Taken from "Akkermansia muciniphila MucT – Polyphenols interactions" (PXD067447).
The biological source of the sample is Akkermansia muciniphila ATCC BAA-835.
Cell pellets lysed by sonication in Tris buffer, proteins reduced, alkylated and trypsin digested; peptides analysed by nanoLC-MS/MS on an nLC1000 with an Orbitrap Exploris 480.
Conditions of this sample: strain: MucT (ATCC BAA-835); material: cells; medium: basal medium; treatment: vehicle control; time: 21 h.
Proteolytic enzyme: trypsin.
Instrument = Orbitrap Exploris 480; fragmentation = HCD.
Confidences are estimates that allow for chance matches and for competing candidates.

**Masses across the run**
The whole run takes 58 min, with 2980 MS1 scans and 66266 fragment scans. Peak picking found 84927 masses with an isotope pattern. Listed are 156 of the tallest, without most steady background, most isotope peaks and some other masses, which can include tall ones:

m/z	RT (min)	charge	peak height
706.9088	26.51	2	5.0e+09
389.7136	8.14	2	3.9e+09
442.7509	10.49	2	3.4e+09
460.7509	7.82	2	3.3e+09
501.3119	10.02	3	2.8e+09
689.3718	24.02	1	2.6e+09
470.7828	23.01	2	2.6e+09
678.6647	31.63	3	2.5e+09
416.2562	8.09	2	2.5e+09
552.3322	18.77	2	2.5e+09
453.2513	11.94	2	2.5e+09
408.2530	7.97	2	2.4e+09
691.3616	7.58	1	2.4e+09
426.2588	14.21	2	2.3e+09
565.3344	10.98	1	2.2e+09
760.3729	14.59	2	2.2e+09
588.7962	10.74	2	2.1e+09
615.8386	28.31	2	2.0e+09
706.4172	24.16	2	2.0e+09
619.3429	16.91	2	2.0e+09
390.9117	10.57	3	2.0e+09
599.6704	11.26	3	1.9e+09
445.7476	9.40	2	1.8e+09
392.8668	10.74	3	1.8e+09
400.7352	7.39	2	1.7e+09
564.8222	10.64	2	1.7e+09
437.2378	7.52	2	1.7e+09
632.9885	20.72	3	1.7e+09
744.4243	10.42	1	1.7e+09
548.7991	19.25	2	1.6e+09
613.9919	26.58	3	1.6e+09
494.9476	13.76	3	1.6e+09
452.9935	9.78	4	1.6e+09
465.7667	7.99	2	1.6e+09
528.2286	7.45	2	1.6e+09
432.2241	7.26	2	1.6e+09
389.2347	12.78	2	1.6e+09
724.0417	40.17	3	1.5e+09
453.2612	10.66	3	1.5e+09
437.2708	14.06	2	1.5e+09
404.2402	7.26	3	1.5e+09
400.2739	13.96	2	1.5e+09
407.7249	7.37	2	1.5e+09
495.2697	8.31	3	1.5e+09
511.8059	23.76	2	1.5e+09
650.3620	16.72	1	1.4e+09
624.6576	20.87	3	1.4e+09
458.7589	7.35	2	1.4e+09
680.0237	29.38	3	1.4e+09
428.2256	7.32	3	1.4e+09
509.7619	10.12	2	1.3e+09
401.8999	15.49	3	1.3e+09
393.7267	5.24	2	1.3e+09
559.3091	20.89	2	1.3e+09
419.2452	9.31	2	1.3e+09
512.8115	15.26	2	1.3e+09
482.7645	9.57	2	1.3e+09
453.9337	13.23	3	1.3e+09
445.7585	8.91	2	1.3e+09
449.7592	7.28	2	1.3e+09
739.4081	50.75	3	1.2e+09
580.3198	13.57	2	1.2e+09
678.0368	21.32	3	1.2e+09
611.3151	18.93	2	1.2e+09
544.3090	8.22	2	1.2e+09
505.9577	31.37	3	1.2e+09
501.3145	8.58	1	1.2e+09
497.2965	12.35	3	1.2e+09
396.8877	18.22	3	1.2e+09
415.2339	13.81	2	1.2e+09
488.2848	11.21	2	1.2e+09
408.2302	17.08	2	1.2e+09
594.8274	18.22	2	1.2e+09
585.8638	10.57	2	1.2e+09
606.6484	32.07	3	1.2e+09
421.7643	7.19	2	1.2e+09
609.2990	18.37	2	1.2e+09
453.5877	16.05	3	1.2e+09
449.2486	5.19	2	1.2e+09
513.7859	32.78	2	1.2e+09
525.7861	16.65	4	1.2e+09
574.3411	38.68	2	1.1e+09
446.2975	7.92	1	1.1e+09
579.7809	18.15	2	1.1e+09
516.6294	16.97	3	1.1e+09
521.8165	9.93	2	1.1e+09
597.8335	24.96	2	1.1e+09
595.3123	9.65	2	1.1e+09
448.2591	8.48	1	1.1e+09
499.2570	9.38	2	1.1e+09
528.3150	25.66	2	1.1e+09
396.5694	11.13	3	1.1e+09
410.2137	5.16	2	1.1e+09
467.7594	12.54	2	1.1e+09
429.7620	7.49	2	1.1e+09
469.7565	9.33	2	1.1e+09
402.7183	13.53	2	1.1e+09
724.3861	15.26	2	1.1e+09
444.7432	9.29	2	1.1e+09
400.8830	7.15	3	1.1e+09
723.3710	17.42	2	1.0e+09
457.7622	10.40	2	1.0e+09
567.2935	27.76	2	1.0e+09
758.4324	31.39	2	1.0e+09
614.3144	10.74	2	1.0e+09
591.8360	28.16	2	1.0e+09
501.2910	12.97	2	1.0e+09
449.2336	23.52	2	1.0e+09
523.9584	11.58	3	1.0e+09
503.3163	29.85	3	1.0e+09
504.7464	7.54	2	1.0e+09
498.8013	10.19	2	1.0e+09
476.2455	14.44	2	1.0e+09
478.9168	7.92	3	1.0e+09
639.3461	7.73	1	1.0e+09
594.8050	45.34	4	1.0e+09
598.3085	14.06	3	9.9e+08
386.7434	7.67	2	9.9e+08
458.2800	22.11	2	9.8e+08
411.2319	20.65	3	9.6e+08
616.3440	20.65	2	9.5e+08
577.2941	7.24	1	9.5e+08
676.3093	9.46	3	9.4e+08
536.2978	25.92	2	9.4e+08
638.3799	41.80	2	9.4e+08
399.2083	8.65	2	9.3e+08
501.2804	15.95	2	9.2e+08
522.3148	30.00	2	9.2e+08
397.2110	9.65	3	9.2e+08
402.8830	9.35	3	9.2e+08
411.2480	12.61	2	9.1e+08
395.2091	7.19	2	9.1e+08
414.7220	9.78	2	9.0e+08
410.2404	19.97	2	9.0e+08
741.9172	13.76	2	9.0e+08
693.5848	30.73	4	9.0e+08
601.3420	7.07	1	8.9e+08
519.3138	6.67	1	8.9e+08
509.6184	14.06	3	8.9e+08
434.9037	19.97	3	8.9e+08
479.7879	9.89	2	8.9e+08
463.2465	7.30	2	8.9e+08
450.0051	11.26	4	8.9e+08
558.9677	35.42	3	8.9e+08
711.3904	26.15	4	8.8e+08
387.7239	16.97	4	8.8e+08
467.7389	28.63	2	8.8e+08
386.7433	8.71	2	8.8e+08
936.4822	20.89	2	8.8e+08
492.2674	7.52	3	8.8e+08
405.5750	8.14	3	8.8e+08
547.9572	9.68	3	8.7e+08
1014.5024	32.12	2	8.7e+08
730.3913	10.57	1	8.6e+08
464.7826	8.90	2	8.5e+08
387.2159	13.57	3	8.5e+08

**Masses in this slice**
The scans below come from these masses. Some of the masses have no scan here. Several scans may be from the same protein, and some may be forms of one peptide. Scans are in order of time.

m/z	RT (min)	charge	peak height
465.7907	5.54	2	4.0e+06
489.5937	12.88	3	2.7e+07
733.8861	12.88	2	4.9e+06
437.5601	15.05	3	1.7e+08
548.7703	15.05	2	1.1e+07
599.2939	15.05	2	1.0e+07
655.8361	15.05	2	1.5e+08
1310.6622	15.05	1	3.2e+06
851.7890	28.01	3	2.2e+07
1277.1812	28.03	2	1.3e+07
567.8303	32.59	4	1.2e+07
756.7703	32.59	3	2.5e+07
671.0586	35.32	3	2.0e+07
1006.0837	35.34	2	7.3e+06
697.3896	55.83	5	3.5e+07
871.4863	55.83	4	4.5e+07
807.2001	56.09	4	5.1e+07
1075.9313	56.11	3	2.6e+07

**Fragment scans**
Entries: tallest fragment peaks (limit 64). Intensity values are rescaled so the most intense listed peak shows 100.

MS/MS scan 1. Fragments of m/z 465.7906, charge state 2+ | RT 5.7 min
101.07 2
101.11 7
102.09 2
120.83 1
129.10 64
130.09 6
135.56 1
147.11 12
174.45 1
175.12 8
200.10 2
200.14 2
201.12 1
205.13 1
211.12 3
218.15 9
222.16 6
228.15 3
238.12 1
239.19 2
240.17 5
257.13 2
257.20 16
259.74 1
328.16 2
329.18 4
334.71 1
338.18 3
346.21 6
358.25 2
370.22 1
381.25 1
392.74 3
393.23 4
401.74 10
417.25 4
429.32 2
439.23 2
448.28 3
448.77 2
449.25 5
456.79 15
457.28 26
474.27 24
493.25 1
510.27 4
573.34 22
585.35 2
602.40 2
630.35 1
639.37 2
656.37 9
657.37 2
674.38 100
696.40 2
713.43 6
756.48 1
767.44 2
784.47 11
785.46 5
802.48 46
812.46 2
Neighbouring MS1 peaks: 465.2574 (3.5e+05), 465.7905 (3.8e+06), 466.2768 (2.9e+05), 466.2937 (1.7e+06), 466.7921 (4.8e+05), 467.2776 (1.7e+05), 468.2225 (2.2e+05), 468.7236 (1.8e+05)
First choice: KKTVGAQAK - high
Annotated peaks: 674.38 [y7]; 129.10 [y1-H2O]; 802.48 [y8]; 457.28 [p-NH3++]; 474.27 [y5]; 573.34 [y6]; 257.20 [b2]; 456.79 [p-H2O++]; 147.11 [y1]; 784.47 [b8]; 401.74 [y8++]; 656.37 [y7-H2O]; 218.15 [y2]; 101.11 [a1]; 346.21 [y3]; 130.09 [y1-NH3]; 713.43 [b7]; 240.17 [b2-NH3]; 785.46 [y8-NH3]; 329.18 [y3-NH3]; 417.25 [y4]; 393.23 [y8-NH3++]; 392.74 [b8++]; 200.14 [y2-H2O]; 101.07 [Imm-Q]; 358.25 [b3]; 239.19 [b2-H2O]; 257.13 [GAQ internal]; 767.44 [b8-NH3]; 200.10 [AQ internal]; 696.40 [b7-NH3]; 201.12 [y2-NH3]

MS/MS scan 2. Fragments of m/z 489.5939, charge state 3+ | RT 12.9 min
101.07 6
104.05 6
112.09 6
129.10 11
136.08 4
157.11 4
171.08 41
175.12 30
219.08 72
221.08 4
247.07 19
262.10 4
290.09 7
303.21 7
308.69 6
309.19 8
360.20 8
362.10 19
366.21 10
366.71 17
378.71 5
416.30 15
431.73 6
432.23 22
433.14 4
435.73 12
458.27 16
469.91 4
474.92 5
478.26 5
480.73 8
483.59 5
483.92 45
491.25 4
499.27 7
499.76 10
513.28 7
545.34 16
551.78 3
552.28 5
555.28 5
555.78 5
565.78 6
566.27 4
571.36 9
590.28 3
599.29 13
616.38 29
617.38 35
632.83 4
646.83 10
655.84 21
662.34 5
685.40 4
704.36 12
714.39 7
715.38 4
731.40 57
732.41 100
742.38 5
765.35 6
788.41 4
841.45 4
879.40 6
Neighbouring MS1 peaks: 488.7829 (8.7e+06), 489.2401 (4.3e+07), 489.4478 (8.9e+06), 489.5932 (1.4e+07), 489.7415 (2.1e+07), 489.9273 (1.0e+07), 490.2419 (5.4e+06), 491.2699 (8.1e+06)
First choice: RLTSINCYRGQR - high
Annotated peaks: 483.92 [p-NH3+++]; 175.12 [y1]; 655.84 [y11++]; 458.27 [b4]; 599.29 [y10++]; 646.83 [b11++]; 571.36 [b5]; 360.20 [y3]; 499.27 [y4-NH3]; 112.09 [Imm-R-NH3]; 101.07 [Imm-Q]; 765.35 [y6-NH3]; 662.34 [y5-NH3]; 483.59 [p-H2O+++]; 685.40 [b6]; 788.41 [b7]; 157.11 [y1-H2O]; 136.08 [Imm-Y]; 590.28 [y10-H2O++]
Probable co-eluting peptide: DMDAELKR (2+, m/z 489.24): 247.07 [b2]; 303.21 [y2]; 362.10 [b3]; 416.30 [y3]; 433.14 [b4]; 545.34 [y4]; 616.38 [y5]; 731.40 [y6]

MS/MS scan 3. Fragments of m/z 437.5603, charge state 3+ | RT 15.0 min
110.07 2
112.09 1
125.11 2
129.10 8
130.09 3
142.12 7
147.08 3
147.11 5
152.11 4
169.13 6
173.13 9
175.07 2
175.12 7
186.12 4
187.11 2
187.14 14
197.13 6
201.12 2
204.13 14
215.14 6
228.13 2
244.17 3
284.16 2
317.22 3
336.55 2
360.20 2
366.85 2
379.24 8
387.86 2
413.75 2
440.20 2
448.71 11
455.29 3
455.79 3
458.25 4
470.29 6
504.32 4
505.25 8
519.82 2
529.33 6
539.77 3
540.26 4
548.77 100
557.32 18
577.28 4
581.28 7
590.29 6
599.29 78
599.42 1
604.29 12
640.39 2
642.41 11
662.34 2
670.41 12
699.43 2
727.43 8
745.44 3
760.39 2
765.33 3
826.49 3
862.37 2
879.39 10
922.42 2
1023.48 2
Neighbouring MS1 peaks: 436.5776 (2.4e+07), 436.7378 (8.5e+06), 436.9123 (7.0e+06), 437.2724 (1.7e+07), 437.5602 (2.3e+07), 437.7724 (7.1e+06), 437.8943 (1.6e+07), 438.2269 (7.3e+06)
Compared with scan 2, the neutral mass is about 156.10 Da lighter. Shared peaks include that scan's y1, y3 and y10++.
First choice: LTSINCYRGQR - high
Annotated peaks: 548.77 [y9++]; 599.29 [y10++]; 187.14 [a2]; 448.71 [y7++]; 879.39 [y7-NH3]; 173.13 [SI-CO internal]; 505.25 [y8++]; 175.12 [y1]; 590.29 [y10-H2O++]; 215.14 [b2]; 197.13 [b2-H2O]; 540.26 [y9-NH3++]; 539.77 [y9-H2O++]; 201.12 [SI internal]; 360.20 [y3]; 284.16 [b3-H2O]; 440.20 [y7-NH3++]; 228.13 [IN internal]; 112.09 [Imm-R-NH3]

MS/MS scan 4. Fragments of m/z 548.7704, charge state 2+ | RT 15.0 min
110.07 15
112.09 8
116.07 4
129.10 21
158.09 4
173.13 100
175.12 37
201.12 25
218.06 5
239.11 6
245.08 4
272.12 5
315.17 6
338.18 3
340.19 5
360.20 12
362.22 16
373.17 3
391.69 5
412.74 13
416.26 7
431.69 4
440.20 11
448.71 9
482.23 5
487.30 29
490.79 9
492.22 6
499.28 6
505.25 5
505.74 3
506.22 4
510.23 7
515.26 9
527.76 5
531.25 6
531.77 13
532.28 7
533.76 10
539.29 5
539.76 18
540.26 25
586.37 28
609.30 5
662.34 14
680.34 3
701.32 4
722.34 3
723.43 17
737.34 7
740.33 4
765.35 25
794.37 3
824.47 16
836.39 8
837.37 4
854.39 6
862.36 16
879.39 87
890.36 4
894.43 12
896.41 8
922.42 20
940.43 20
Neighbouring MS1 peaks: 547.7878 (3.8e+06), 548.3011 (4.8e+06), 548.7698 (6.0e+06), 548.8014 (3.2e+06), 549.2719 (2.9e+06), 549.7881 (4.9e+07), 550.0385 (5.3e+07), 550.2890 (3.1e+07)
Compared with scan 3, this peptide measures about 214.13 Da lighter. The two peak together, so the shorter may have broken off the longer in the ion source. Recurring here: scan 3's y1, y3, y7++ and y8++.
First choice: SINCYRGQR - high
Annotated peaks: 173.13 [a2]; 879.39 [y7-NH3]; 175.12 [y1]; 201.12 [b2]; 540.26 [p-NH3++]; 765.35 [y6-NH3]; 922.42 [b8]; 539.76 [p-H2O++]; 662.34 [y5-NH3]; 360.20 [y3]; 894.43 [a8]; 440.20 [y7-NH3++]; 448.71 [y7++]; 112.09 [Imm-R-NH3]; 896.41 [y7]; 737.34 [b6]; 499.28 [y4-NH3]; 315.17 [b3]; 505.25 [y8++]; 391.69 [y6++]; 340.19 [y5++]; 218.06 [NC internal]; 158.09 [y1-NH3]; 794.37 [b7]

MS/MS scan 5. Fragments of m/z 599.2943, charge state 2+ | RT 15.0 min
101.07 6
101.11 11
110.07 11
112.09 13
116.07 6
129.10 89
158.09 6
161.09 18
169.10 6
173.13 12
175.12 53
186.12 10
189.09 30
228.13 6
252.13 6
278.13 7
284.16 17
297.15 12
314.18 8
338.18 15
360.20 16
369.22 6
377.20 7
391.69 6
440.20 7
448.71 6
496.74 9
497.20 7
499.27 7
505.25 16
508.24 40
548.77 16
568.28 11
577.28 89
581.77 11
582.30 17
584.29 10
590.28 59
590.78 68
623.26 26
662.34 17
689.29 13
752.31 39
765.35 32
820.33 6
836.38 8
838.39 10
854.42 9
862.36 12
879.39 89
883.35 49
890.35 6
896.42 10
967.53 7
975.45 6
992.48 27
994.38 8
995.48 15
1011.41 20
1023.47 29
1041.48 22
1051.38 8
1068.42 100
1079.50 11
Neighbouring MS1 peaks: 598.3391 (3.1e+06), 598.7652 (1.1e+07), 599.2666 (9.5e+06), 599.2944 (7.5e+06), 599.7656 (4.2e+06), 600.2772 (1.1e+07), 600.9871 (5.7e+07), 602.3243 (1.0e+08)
Relative to scan 4, the neutral mass is about 101.05 Da heavier. The two peak together, so the shorter may have broken off the longer in the ion source. Shared peaks include scan 4's y1, y3, y6++, y7, y7++ and y8++. Moved by the same mass: scan 4's b6 to 838.39 (b7 here), b8 to 1023.47 (b9 here).
First choice: TSINCYRGQR - high
Annotated peaks: 879.39 [y7-NH3]; 590.78 [p-NH3++]; 590.28 [p-H2O++]; 175.12 [y1]; 765.35 [y6-NH3]; 189.09 [b2]; 1023.47 [b9]; 992.48 [y8-NH3]; 161.09 [a2]; 284.16 [b3-H2O]; 662.34 [y5-NH3]; 360.20 [y3]; 505.25 [y8++]; 548.77 [y9++]; 995.48 [a9]; 112.09 [Imm-R-NH3]; 1079.50 [y9-NH3]; 838.39 [b7]; 896.42 [y7]; 496.74 [y8-NH3++]; 440.20 [y7-NH3++]; 499.27 [y4-NH3]; 448.71 [y7++]; 158.09 [y1-NH3]; 391.69 [y6++]; 228.13 [IN internal]; 101.07 [Imm-Q]

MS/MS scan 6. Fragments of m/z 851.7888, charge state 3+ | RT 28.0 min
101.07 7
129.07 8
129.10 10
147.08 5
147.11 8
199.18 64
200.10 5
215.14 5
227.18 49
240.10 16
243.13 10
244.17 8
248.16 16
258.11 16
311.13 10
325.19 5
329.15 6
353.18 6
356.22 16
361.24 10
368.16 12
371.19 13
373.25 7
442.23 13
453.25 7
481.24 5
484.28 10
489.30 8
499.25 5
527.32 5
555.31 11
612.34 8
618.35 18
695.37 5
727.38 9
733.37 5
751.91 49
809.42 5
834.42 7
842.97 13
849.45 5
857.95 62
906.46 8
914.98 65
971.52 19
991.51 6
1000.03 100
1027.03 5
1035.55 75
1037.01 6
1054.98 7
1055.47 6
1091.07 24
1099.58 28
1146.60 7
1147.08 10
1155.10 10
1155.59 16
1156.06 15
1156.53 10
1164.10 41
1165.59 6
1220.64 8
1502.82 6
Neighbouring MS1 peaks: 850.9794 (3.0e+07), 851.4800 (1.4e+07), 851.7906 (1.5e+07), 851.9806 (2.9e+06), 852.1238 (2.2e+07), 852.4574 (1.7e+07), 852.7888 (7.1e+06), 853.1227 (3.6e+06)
First choice: ILEQAGINPDIRTGQLTDEQLTK - high
Annotated peaks: 1000.03 [y18++]; 1035.55 [y19++]; 914.98 [y16++]; 199.18 [a2]; 857.95 [y15++]; 227.18 [b2]; 751.91 [y13++]; 1164.10 [y21++]; 1099.58 [y20++]; 1091.07 [y20-NH3++]; 971.52 [y17++]; 618.35 [y5]; 240.10 [EQ-H2O internal]; 1155.59 [y21-NH3++]; 248.16 [y2]; 356.22 [b3]; 258.11 [EQ internal]; 371.19 [LEQ internal]; 442.23 [LEQA internal]; 555.31 [b5]; 243.13 [LE internal]; 484.28 [b4]; 311.13 [EQA-H2O internal]; 361.24 [y3]; 129.10 [y1-H2O]; 1155.10 [y21-H2O++]; 489.30 [y4]; 147.11 [y1]; 906.46 [y16-NH3++]; 1220.64 [y22++]; 612.34 [b6]; 129.07 [AG internal]; 834.42 [y7]; 101.07 [Imm-Q]; 991.51 [y18-NH3++]; 353.18 [LEQ-H2O internal]; 329.15 [EQA internal]; 1502.82 [y13]; 849.45 [y15-NH3++]; 325.19 [INP internal]; 809.42 [y14++]; 527.32 [a5]; 733.37 [y6]; 1027.03 [y19-NH3++]; 215.14 [LT internal]; 200.10 [QA internal]; 695.37 [y12++]

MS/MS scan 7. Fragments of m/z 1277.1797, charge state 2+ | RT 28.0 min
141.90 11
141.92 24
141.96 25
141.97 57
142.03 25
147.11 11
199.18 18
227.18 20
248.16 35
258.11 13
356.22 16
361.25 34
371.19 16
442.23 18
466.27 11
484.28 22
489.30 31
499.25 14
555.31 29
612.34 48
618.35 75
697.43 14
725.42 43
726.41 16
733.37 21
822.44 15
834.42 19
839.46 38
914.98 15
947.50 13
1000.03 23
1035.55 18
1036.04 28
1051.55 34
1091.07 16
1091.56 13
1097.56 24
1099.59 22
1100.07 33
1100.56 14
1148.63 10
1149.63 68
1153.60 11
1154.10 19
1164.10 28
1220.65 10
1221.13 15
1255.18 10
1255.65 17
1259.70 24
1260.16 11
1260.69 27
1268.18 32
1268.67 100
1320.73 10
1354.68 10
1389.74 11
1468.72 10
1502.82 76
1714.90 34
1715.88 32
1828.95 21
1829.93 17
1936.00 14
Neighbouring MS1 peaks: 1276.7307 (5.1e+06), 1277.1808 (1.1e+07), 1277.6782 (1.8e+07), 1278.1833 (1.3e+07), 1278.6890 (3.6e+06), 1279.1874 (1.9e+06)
Same neutral mass as scan 6, at another charge and at about the same time. The peaks in common include scan 6's y7, y13, y16++, y18++, y19++, y20++, y21++ and y22++.
First choice: ILEQAGINPDIRTGQLTDEQLTK - high
Annotated peaks: 1268.67 [p-NH3++]; 1502.82 [y13]; 618.35 [y5]; 612.34 [b6]; 725.42 [b7]; 839.46 [b8]; 248.16 [y2]; 1714.90 [y15]; 361.25 [y3]; 1051.55 [b10]; 1268.18 [p-H2O++]; 489.30 [y4]; 555.31 [b5]; 1036.04 [y19++ M+1]; 1164.10 [y21++]; 1000.03 [y18++]; 484.28 [b4]; 1099.59 [y20++]; 733.37 [y6]; 1828.95 [y16]; 227.18 [b2]; 834.42 [y7]; 1154.10 [b21++ M+1]; 199.18 [a2]; 442.23 [LEQA internal]; 1035.55 [y19++]; 371.19 [LEQ internal]; 1091.07 [y20-NH3++]; 356.22 [b3]; 914.98 [y16++]; 822.44 [b8-NH3]; 1936.00 [b18]; 697.43 [a7]; 947.50 [y8]; 258.11 [EQ internal]; 1153.60 [b21++]; 1389.74 [y12]; 147.11 [y1]; 466.27 [b4-H2O]; 1320.73 [b12]; 1220.65 [y22++]

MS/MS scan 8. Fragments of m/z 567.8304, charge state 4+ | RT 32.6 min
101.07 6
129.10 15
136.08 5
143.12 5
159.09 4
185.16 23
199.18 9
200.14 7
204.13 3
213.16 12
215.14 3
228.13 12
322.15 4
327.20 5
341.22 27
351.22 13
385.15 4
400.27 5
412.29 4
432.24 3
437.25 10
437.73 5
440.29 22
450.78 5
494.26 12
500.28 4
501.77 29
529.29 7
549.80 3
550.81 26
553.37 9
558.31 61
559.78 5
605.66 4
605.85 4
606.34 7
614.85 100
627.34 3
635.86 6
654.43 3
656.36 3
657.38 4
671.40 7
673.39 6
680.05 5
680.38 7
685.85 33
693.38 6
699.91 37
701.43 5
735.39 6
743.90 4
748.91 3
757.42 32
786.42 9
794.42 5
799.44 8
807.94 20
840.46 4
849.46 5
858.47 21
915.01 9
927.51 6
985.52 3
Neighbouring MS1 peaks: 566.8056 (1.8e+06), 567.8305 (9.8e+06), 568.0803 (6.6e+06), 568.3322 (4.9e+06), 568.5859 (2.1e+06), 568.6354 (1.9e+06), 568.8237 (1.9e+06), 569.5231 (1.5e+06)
First choice: IVQVITTDGILIEGDLRREK - high
Annotated peaks: 614.85 [y10++]; 558.31 [y9++]; 699.91 [y12++]; 757.42 [y13++]; 501.77 [y8++]; 341.22 [b3]; 185.16 [a2]; 440.29 [b4]; 858.47 [y15++]; 807.94 [y14++]; 129.10 [y1-H2O]; 351.22 [y5++]; 213.16 [b2]; 228.13 [VQ internal]; 437.25 [y7++]; 915.01 [y16++]; 553.37 [b5]; 799.44 [y6-NH3]; 200.14 [VQ-CO internal]; 671.40 [y11++]; 606.34 [y10-NH3++]; 101.07 [Imm-Q]; 927.51 [b9]; 327.20 [VQV internal]; 849.46 [y15-H2O++]; 412.29 [a4]; 605.85 [y10-H2O++]; 215.14 [IT internal]; 985.52 [y8-NH3]; 748.91 [y13-NH3++]; 549.80 [y9-NH3++]

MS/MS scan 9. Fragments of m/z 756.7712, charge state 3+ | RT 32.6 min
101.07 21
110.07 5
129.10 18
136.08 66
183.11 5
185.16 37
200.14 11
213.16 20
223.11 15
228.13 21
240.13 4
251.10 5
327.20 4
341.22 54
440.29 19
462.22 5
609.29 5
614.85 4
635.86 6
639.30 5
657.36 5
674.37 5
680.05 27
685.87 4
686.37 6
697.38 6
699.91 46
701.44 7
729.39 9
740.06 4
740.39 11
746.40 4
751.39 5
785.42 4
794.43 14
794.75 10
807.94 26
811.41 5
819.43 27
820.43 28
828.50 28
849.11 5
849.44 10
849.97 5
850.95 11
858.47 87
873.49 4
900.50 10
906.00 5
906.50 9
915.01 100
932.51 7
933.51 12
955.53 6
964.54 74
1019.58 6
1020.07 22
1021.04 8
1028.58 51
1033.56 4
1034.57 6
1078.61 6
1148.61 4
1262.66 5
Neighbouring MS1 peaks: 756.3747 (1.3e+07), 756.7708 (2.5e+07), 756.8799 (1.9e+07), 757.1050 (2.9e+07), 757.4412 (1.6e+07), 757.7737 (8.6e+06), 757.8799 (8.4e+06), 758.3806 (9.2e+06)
The same neutral mass as scan 8, in a different charge state and at about the same time. The peaks in common include scan 8's b2, b3, b4, y10++, y12++, y14++, y15++ and y16++.
First choice: IVQVITTDGILIEGDLRREK - fairly high
Annotated peaks: 915.01 [y16++]; 858.47 [y15++]; 964.54 [y17++]; 341.22 [b3]; 1028.58 [y18++]; 699.91 [y12++]; 185.16 [a2]; 807.94 [y14++]; 1020.07 [y18-NH3++]; 228.13 [VQ internal]; 101.07 [Imm-Q]; 213.16 [b2]; 440.29 [b4]; 129.10 [y1-H2O]; 200.14 [VQ-CO internal]; 906.50 [y16-NH3++]; 701.44 [y5]; 906.00 [y16-H2O++]; 873.49 [y7]; 327.20 [VQV internal]; 614.85 [y10++]
Probable co-eluting peptide: SYNNTLPIFGEEK (2+, m/z 756.38): 251.10 [b2]; 609.29 [y5]; 819.43 [y7]; 932.51 [y8]; 1033.56 [y9]

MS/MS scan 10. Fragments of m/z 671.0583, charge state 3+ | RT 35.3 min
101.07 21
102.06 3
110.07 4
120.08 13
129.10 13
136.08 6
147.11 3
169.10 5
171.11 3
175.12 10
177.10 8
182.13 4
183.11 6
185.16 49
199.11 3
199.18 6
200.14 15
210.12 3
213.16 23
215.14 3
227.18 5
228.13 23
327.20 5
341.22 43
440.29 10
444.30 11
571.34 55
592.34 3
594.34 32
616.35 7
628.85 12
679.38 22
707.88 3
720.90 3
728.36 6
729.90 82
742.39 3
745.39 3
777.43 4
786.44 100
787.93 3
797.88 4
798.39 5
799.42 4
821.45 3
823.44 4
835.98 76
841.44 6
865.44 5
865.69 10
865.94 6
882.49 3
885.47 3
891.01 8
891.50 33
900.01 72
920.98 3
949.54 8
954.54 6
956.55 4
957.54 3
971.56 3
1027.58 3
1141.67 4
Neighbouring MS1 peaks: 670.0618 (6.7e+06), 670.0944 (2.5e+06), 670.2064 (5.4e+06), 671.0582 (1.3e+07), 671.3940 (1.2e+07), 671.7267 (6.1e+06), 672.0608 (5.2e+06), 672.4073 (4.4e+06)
Relative to scan 9, the neutral mass is about 257.14 Da lighter. The peaks in common include scan 9's b2, b3 and b4. Moved by the same mass, divided by the ion's charge: scan 9's y5 to 444.30 (y3 here), y7 to 616.35 (y5 here), y12++ to 571.34 (y10++ here), y14++ to 679.38 (y12++ here), y15++ to 729.90 (y13++ here).
First choice: IVQVITTDGILIEGDLRR - high
Annotated peaks: 786.44 [y14++]; 729.90 [y13++]; 835.98 [y15++]; 900.01 [y16++]; 571.34 [y10++]; 185.16 [a2]; 341.22 [b3]; 891.50 [y16-NH3++]; 213.16 [b2]; 228.13 [VQ internal]; 679.38 [y12++]; 101.07 [Imm-Q]; 200.14 [VQ-CO internal]; 628.85 [y11++]; 444.30 [y3]; 175.12 [y1]; 440.29 [b4]; 949.54 [y17++]; 616.35 [y5]; 728.36 [y6-NH3]; 199.18 [IL-CO internal]; 954.54 [y8-NH3]; 227.18 [IL internal]; 327.20 [VQV internal]; 777.43 [y14-H2O++]; 1141.67 [y10]; 215.14 [IT internal]; 745.39 [y6]; 720.90 [y13-H2O++]; 971.56 [y8]; 171.11 [GI internal]; 102.06 [Imm-E]

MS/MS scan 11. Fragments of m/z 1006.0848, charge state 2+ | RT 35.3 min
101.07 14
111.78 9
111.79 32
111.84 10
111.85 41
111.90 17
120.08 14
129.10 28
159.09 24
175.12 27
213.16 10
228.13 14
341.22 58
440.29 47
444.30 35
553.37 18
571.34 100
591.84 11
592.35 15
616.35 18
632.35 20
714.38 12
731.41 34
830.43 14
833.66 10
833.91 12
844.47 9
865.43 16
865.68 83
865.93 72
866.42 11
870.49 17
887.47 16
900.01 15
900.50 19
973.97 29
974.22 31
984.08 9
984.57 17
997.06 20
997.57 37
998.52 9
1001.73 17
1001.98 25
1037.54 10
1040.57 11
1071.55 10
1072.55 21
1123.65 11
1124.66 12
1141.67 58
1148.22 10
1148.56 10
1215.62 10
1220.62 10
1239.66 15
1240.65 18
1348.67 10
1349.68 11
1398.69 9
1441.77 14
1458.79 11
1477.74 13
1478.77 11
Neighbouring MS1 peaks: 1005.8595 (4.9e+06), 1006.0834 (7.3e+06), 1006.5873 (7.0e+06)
Same neutral mass as scan 10, at another charge and at about the same time. Shared peaks include that scan's b3, b4, y1, y3, y5, y10, y10++ and y16++.
First choice: IVQVITTDGILIEGDLRR - fairly high
Annotated peaks: 571.34 [y10++]; 1141.67 [y10]; 341.22 [b3]; 440.29 [b4]; 997.57 [p-NH3++]; 444.30 [y3]; 175.12 [y1]; 900.50 [y16++ M+1]; 616.35 [y5]; 553.37 [b5]; 870.49 [b8]; 900.01 [y16++]; 101.07 [Imm-Q]; 1441.77 [y13-NH3]; 1124.66 [y10-H2O M+1]; 1458.79 [y13]; 1123.65 [y10-H2O]; 213.16 [b2]

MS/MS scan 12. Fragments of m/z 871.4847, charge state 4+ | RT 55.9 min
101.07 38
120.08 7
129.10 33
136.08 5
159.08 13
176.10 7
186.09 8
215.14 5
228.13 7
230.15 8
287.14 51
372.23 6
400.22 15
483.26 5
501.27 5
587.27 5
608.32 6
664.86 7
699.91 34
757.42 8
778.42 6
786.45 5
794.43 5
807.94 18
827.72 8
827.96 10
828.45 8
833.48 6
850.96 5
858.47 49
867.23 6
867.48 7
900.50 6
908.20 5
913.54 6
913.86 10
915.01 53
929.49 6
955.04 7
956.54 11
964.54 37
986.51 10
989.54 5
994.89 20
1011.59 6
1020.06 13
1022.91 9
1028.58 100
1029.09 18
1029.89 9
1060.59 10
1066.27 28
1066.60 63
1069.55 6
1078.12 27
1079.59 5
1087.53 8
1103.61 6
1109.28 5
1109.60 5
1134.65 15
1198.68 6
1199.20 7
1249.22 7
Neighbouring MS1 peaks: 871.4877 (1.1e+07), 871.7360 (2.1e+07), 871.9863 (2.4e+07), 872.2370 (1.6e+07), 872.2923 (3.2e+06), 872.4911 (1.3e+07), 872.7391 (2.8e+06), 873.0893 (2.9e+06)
Relative to scan 8, the neutral mass is about 1214.62 Da heavier. Recurring here: that scan's y12++, y13++, y14++, y15++ and y16++.
First choice: TGQLTDEQLTKIVQVITTDGILIEGDLRREK - high
Annotated peaks: 1028.58 [y18++]; 1066.60 [y28+++ M+1]; 915.01 [y16++]; 287.14 [b3]; 858.47 [y15++]; 101.07 [Imm-Q]; 964.54 [y17++]; 699.91 [y12++]; 129.10 [y1-H2O]; 1066.27 [y28+++]; 1078.12 [y19++]; 994.89 [y26+++]; 807.94 [y14++]; 400.22 [b4]; 1134.65 [y20++]; 1020.06 [y18-NH3++]; 159.08 [b2]; 956.54 [y25+++]; 827.96 [b15++]; 1087.53 [b10]; 757.42 [y13++]; 230.15 [TK internal]; 186.09 [GQ internal]; 1249.22 [y22++]; 664.86 [b12++]; 867.48 [p-NH3++++ M+1]; 228.13 [VQ internal]; 913.54 [y24+++]; 778.42 [b14++]; 608.32 [b11++]; 372.23 [a4]; 867.23 [p-NH3++++]; 215.14 [LT internal]; 501.27 [b5]; 483.26 [b5-H2O]

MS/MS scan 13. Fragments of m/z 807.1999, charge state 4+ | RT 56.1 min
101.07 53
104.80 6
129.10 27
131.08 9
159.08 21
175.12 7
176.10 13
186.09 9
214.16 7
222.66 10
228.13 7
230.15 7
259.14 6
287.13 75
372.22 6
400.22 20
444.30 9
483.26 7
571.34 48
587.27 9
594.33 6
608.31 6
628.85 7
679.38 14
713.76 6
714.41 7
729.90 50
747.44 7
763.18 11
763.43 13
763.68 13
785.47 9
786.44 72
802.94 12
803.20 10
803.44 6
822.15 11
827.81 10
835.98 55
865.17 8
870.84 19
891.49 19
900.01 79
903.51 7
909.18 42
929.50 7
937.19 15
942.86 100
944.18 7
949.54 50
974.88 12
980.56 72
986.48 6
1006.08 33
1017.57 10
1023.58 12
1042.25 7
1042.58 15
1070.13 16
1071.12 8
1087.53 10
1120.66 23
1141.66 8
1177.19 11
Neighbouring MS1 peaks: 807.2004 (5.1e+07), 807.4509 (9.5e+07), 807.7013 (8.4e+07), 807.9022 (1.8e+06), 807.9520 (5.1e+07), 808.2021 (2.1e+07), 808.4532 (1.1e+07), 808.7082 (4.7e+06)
Compared with scan 12, this peptide measures about 257.14 Da lighter. Shared peaks include scan 12's b2, b3, b4, b10 and b11++. Moved by the same mass, divided by the ion's charge: that scan's y12++ to 571.34 (y10++ here), y13++ to 628.85 (y11++ here), y14++ to 679.38 (y12++ here), y15++ to 729.90 (y13++ here), y16++ to 786.44 (y14++ here).
First choice: TGQLTDEQLTKIVQVITTDGILIEGDLRR - high
Annotated peaks: 942.86 [y25+++]; 900.01 [y16++]; 287.13 [b3]; 980.56 [y26+++]; 786.44 [y14++]; 835.98 [y15++]; 101.07 [Imm-Q]; 949.54 [y17++]; 729.90 [y13++]; 571.34 [y10++]; 909.18 [y24+++]; 1006.08 [y18++]; 1120.66 [y20++]; 159.08 [b2]; 400.22 [b4]; 870.84 [y23+++]; 891.49 [y16-NH3++]; 1070.13 [y19++]; 1042.58 [y28+++ M+1]; 679.38 [y12++]; 802.94 [p-NH3++++]; 1177.19 [y21++]; 222.66 [y3++]; 803.20 [p-NH3++++ M+1]; 1087.53 [b10]; 186.09 [GQ internal]; 131.08 [a2]; 444.30 [y3]; 1141.66 [y10]; 230.15 [TK internal]; 1042.25 [y28+++]; 228.13 [VQ internal]; 628.85 [y11++]; 175.12 [y1]; 483.26 [b5-H2O]; 747.44 [y20+++]; 986.48 [b9]; 713.76 [y19+++]; 372.22 [a4]; 259.14 [a3]; 608.31 [b11++]

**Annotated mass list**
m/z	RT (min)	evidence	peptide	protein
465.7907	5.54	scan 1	KKTVGAQAK	rpsM
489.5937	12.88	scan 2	RLTSINCYRGQR	rpsM
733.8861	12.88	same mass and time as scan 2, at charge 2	RLTSINCYRGQR	rpsM
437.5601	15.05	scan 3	LTSINCYRGQR	rpsM
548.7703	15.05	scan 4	SINCYRGQR	rpsM
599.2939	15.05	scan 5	TSINCYRGQR	rpsM
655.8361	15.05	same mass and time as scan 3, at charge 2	LTSINCYRGQR	rpsM
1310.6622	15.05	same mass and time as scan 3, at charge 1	LTSINCYRGQR	rpsM
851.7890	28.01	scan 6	ILEQAGINPDIRTGQLTDEQLTK	rpsM
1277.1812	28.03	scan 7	ILEQAGINPDIRTGQLTDEQLTK	rpsM
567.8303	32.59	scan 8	IVQVITTDGILIEGDLRREK	rpsM
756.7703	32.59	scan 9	IVQVITTDGILIEGDLRREK	rpsM
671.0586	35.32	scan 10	IVQVITTDGILIEGDLRR	rpsM
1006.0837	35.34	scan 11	IVQVITTDGILIEGDLRR	rpsM
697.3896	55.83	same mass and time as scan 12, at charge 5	TGQLTDEQLTKIVQVITTDGILIEGDLRREK	rpsM
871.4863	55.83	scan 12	TGQLTDEQLTKIVQVITTDGILIEGDLRREK	rpsM
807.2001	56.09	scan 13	TGQLTDEQLTKIVQVITTDGILIEGDLRR	rpsM
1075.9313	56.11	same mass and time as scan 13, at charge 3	TGQLTDEQLTKIVQVITTDGILIEGDLRR	rpsM

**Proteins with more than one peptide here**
- Scans 1, 2, 3, 4, 5, 6, 7, 8, 9, 10, 11, 12 and 13: 10 peptides of Small ribosomal subunit protein uS13 (rpsM, B2UNG5). These scans cover residues 33-75, 81-92 and 115-123 of its 125 residues.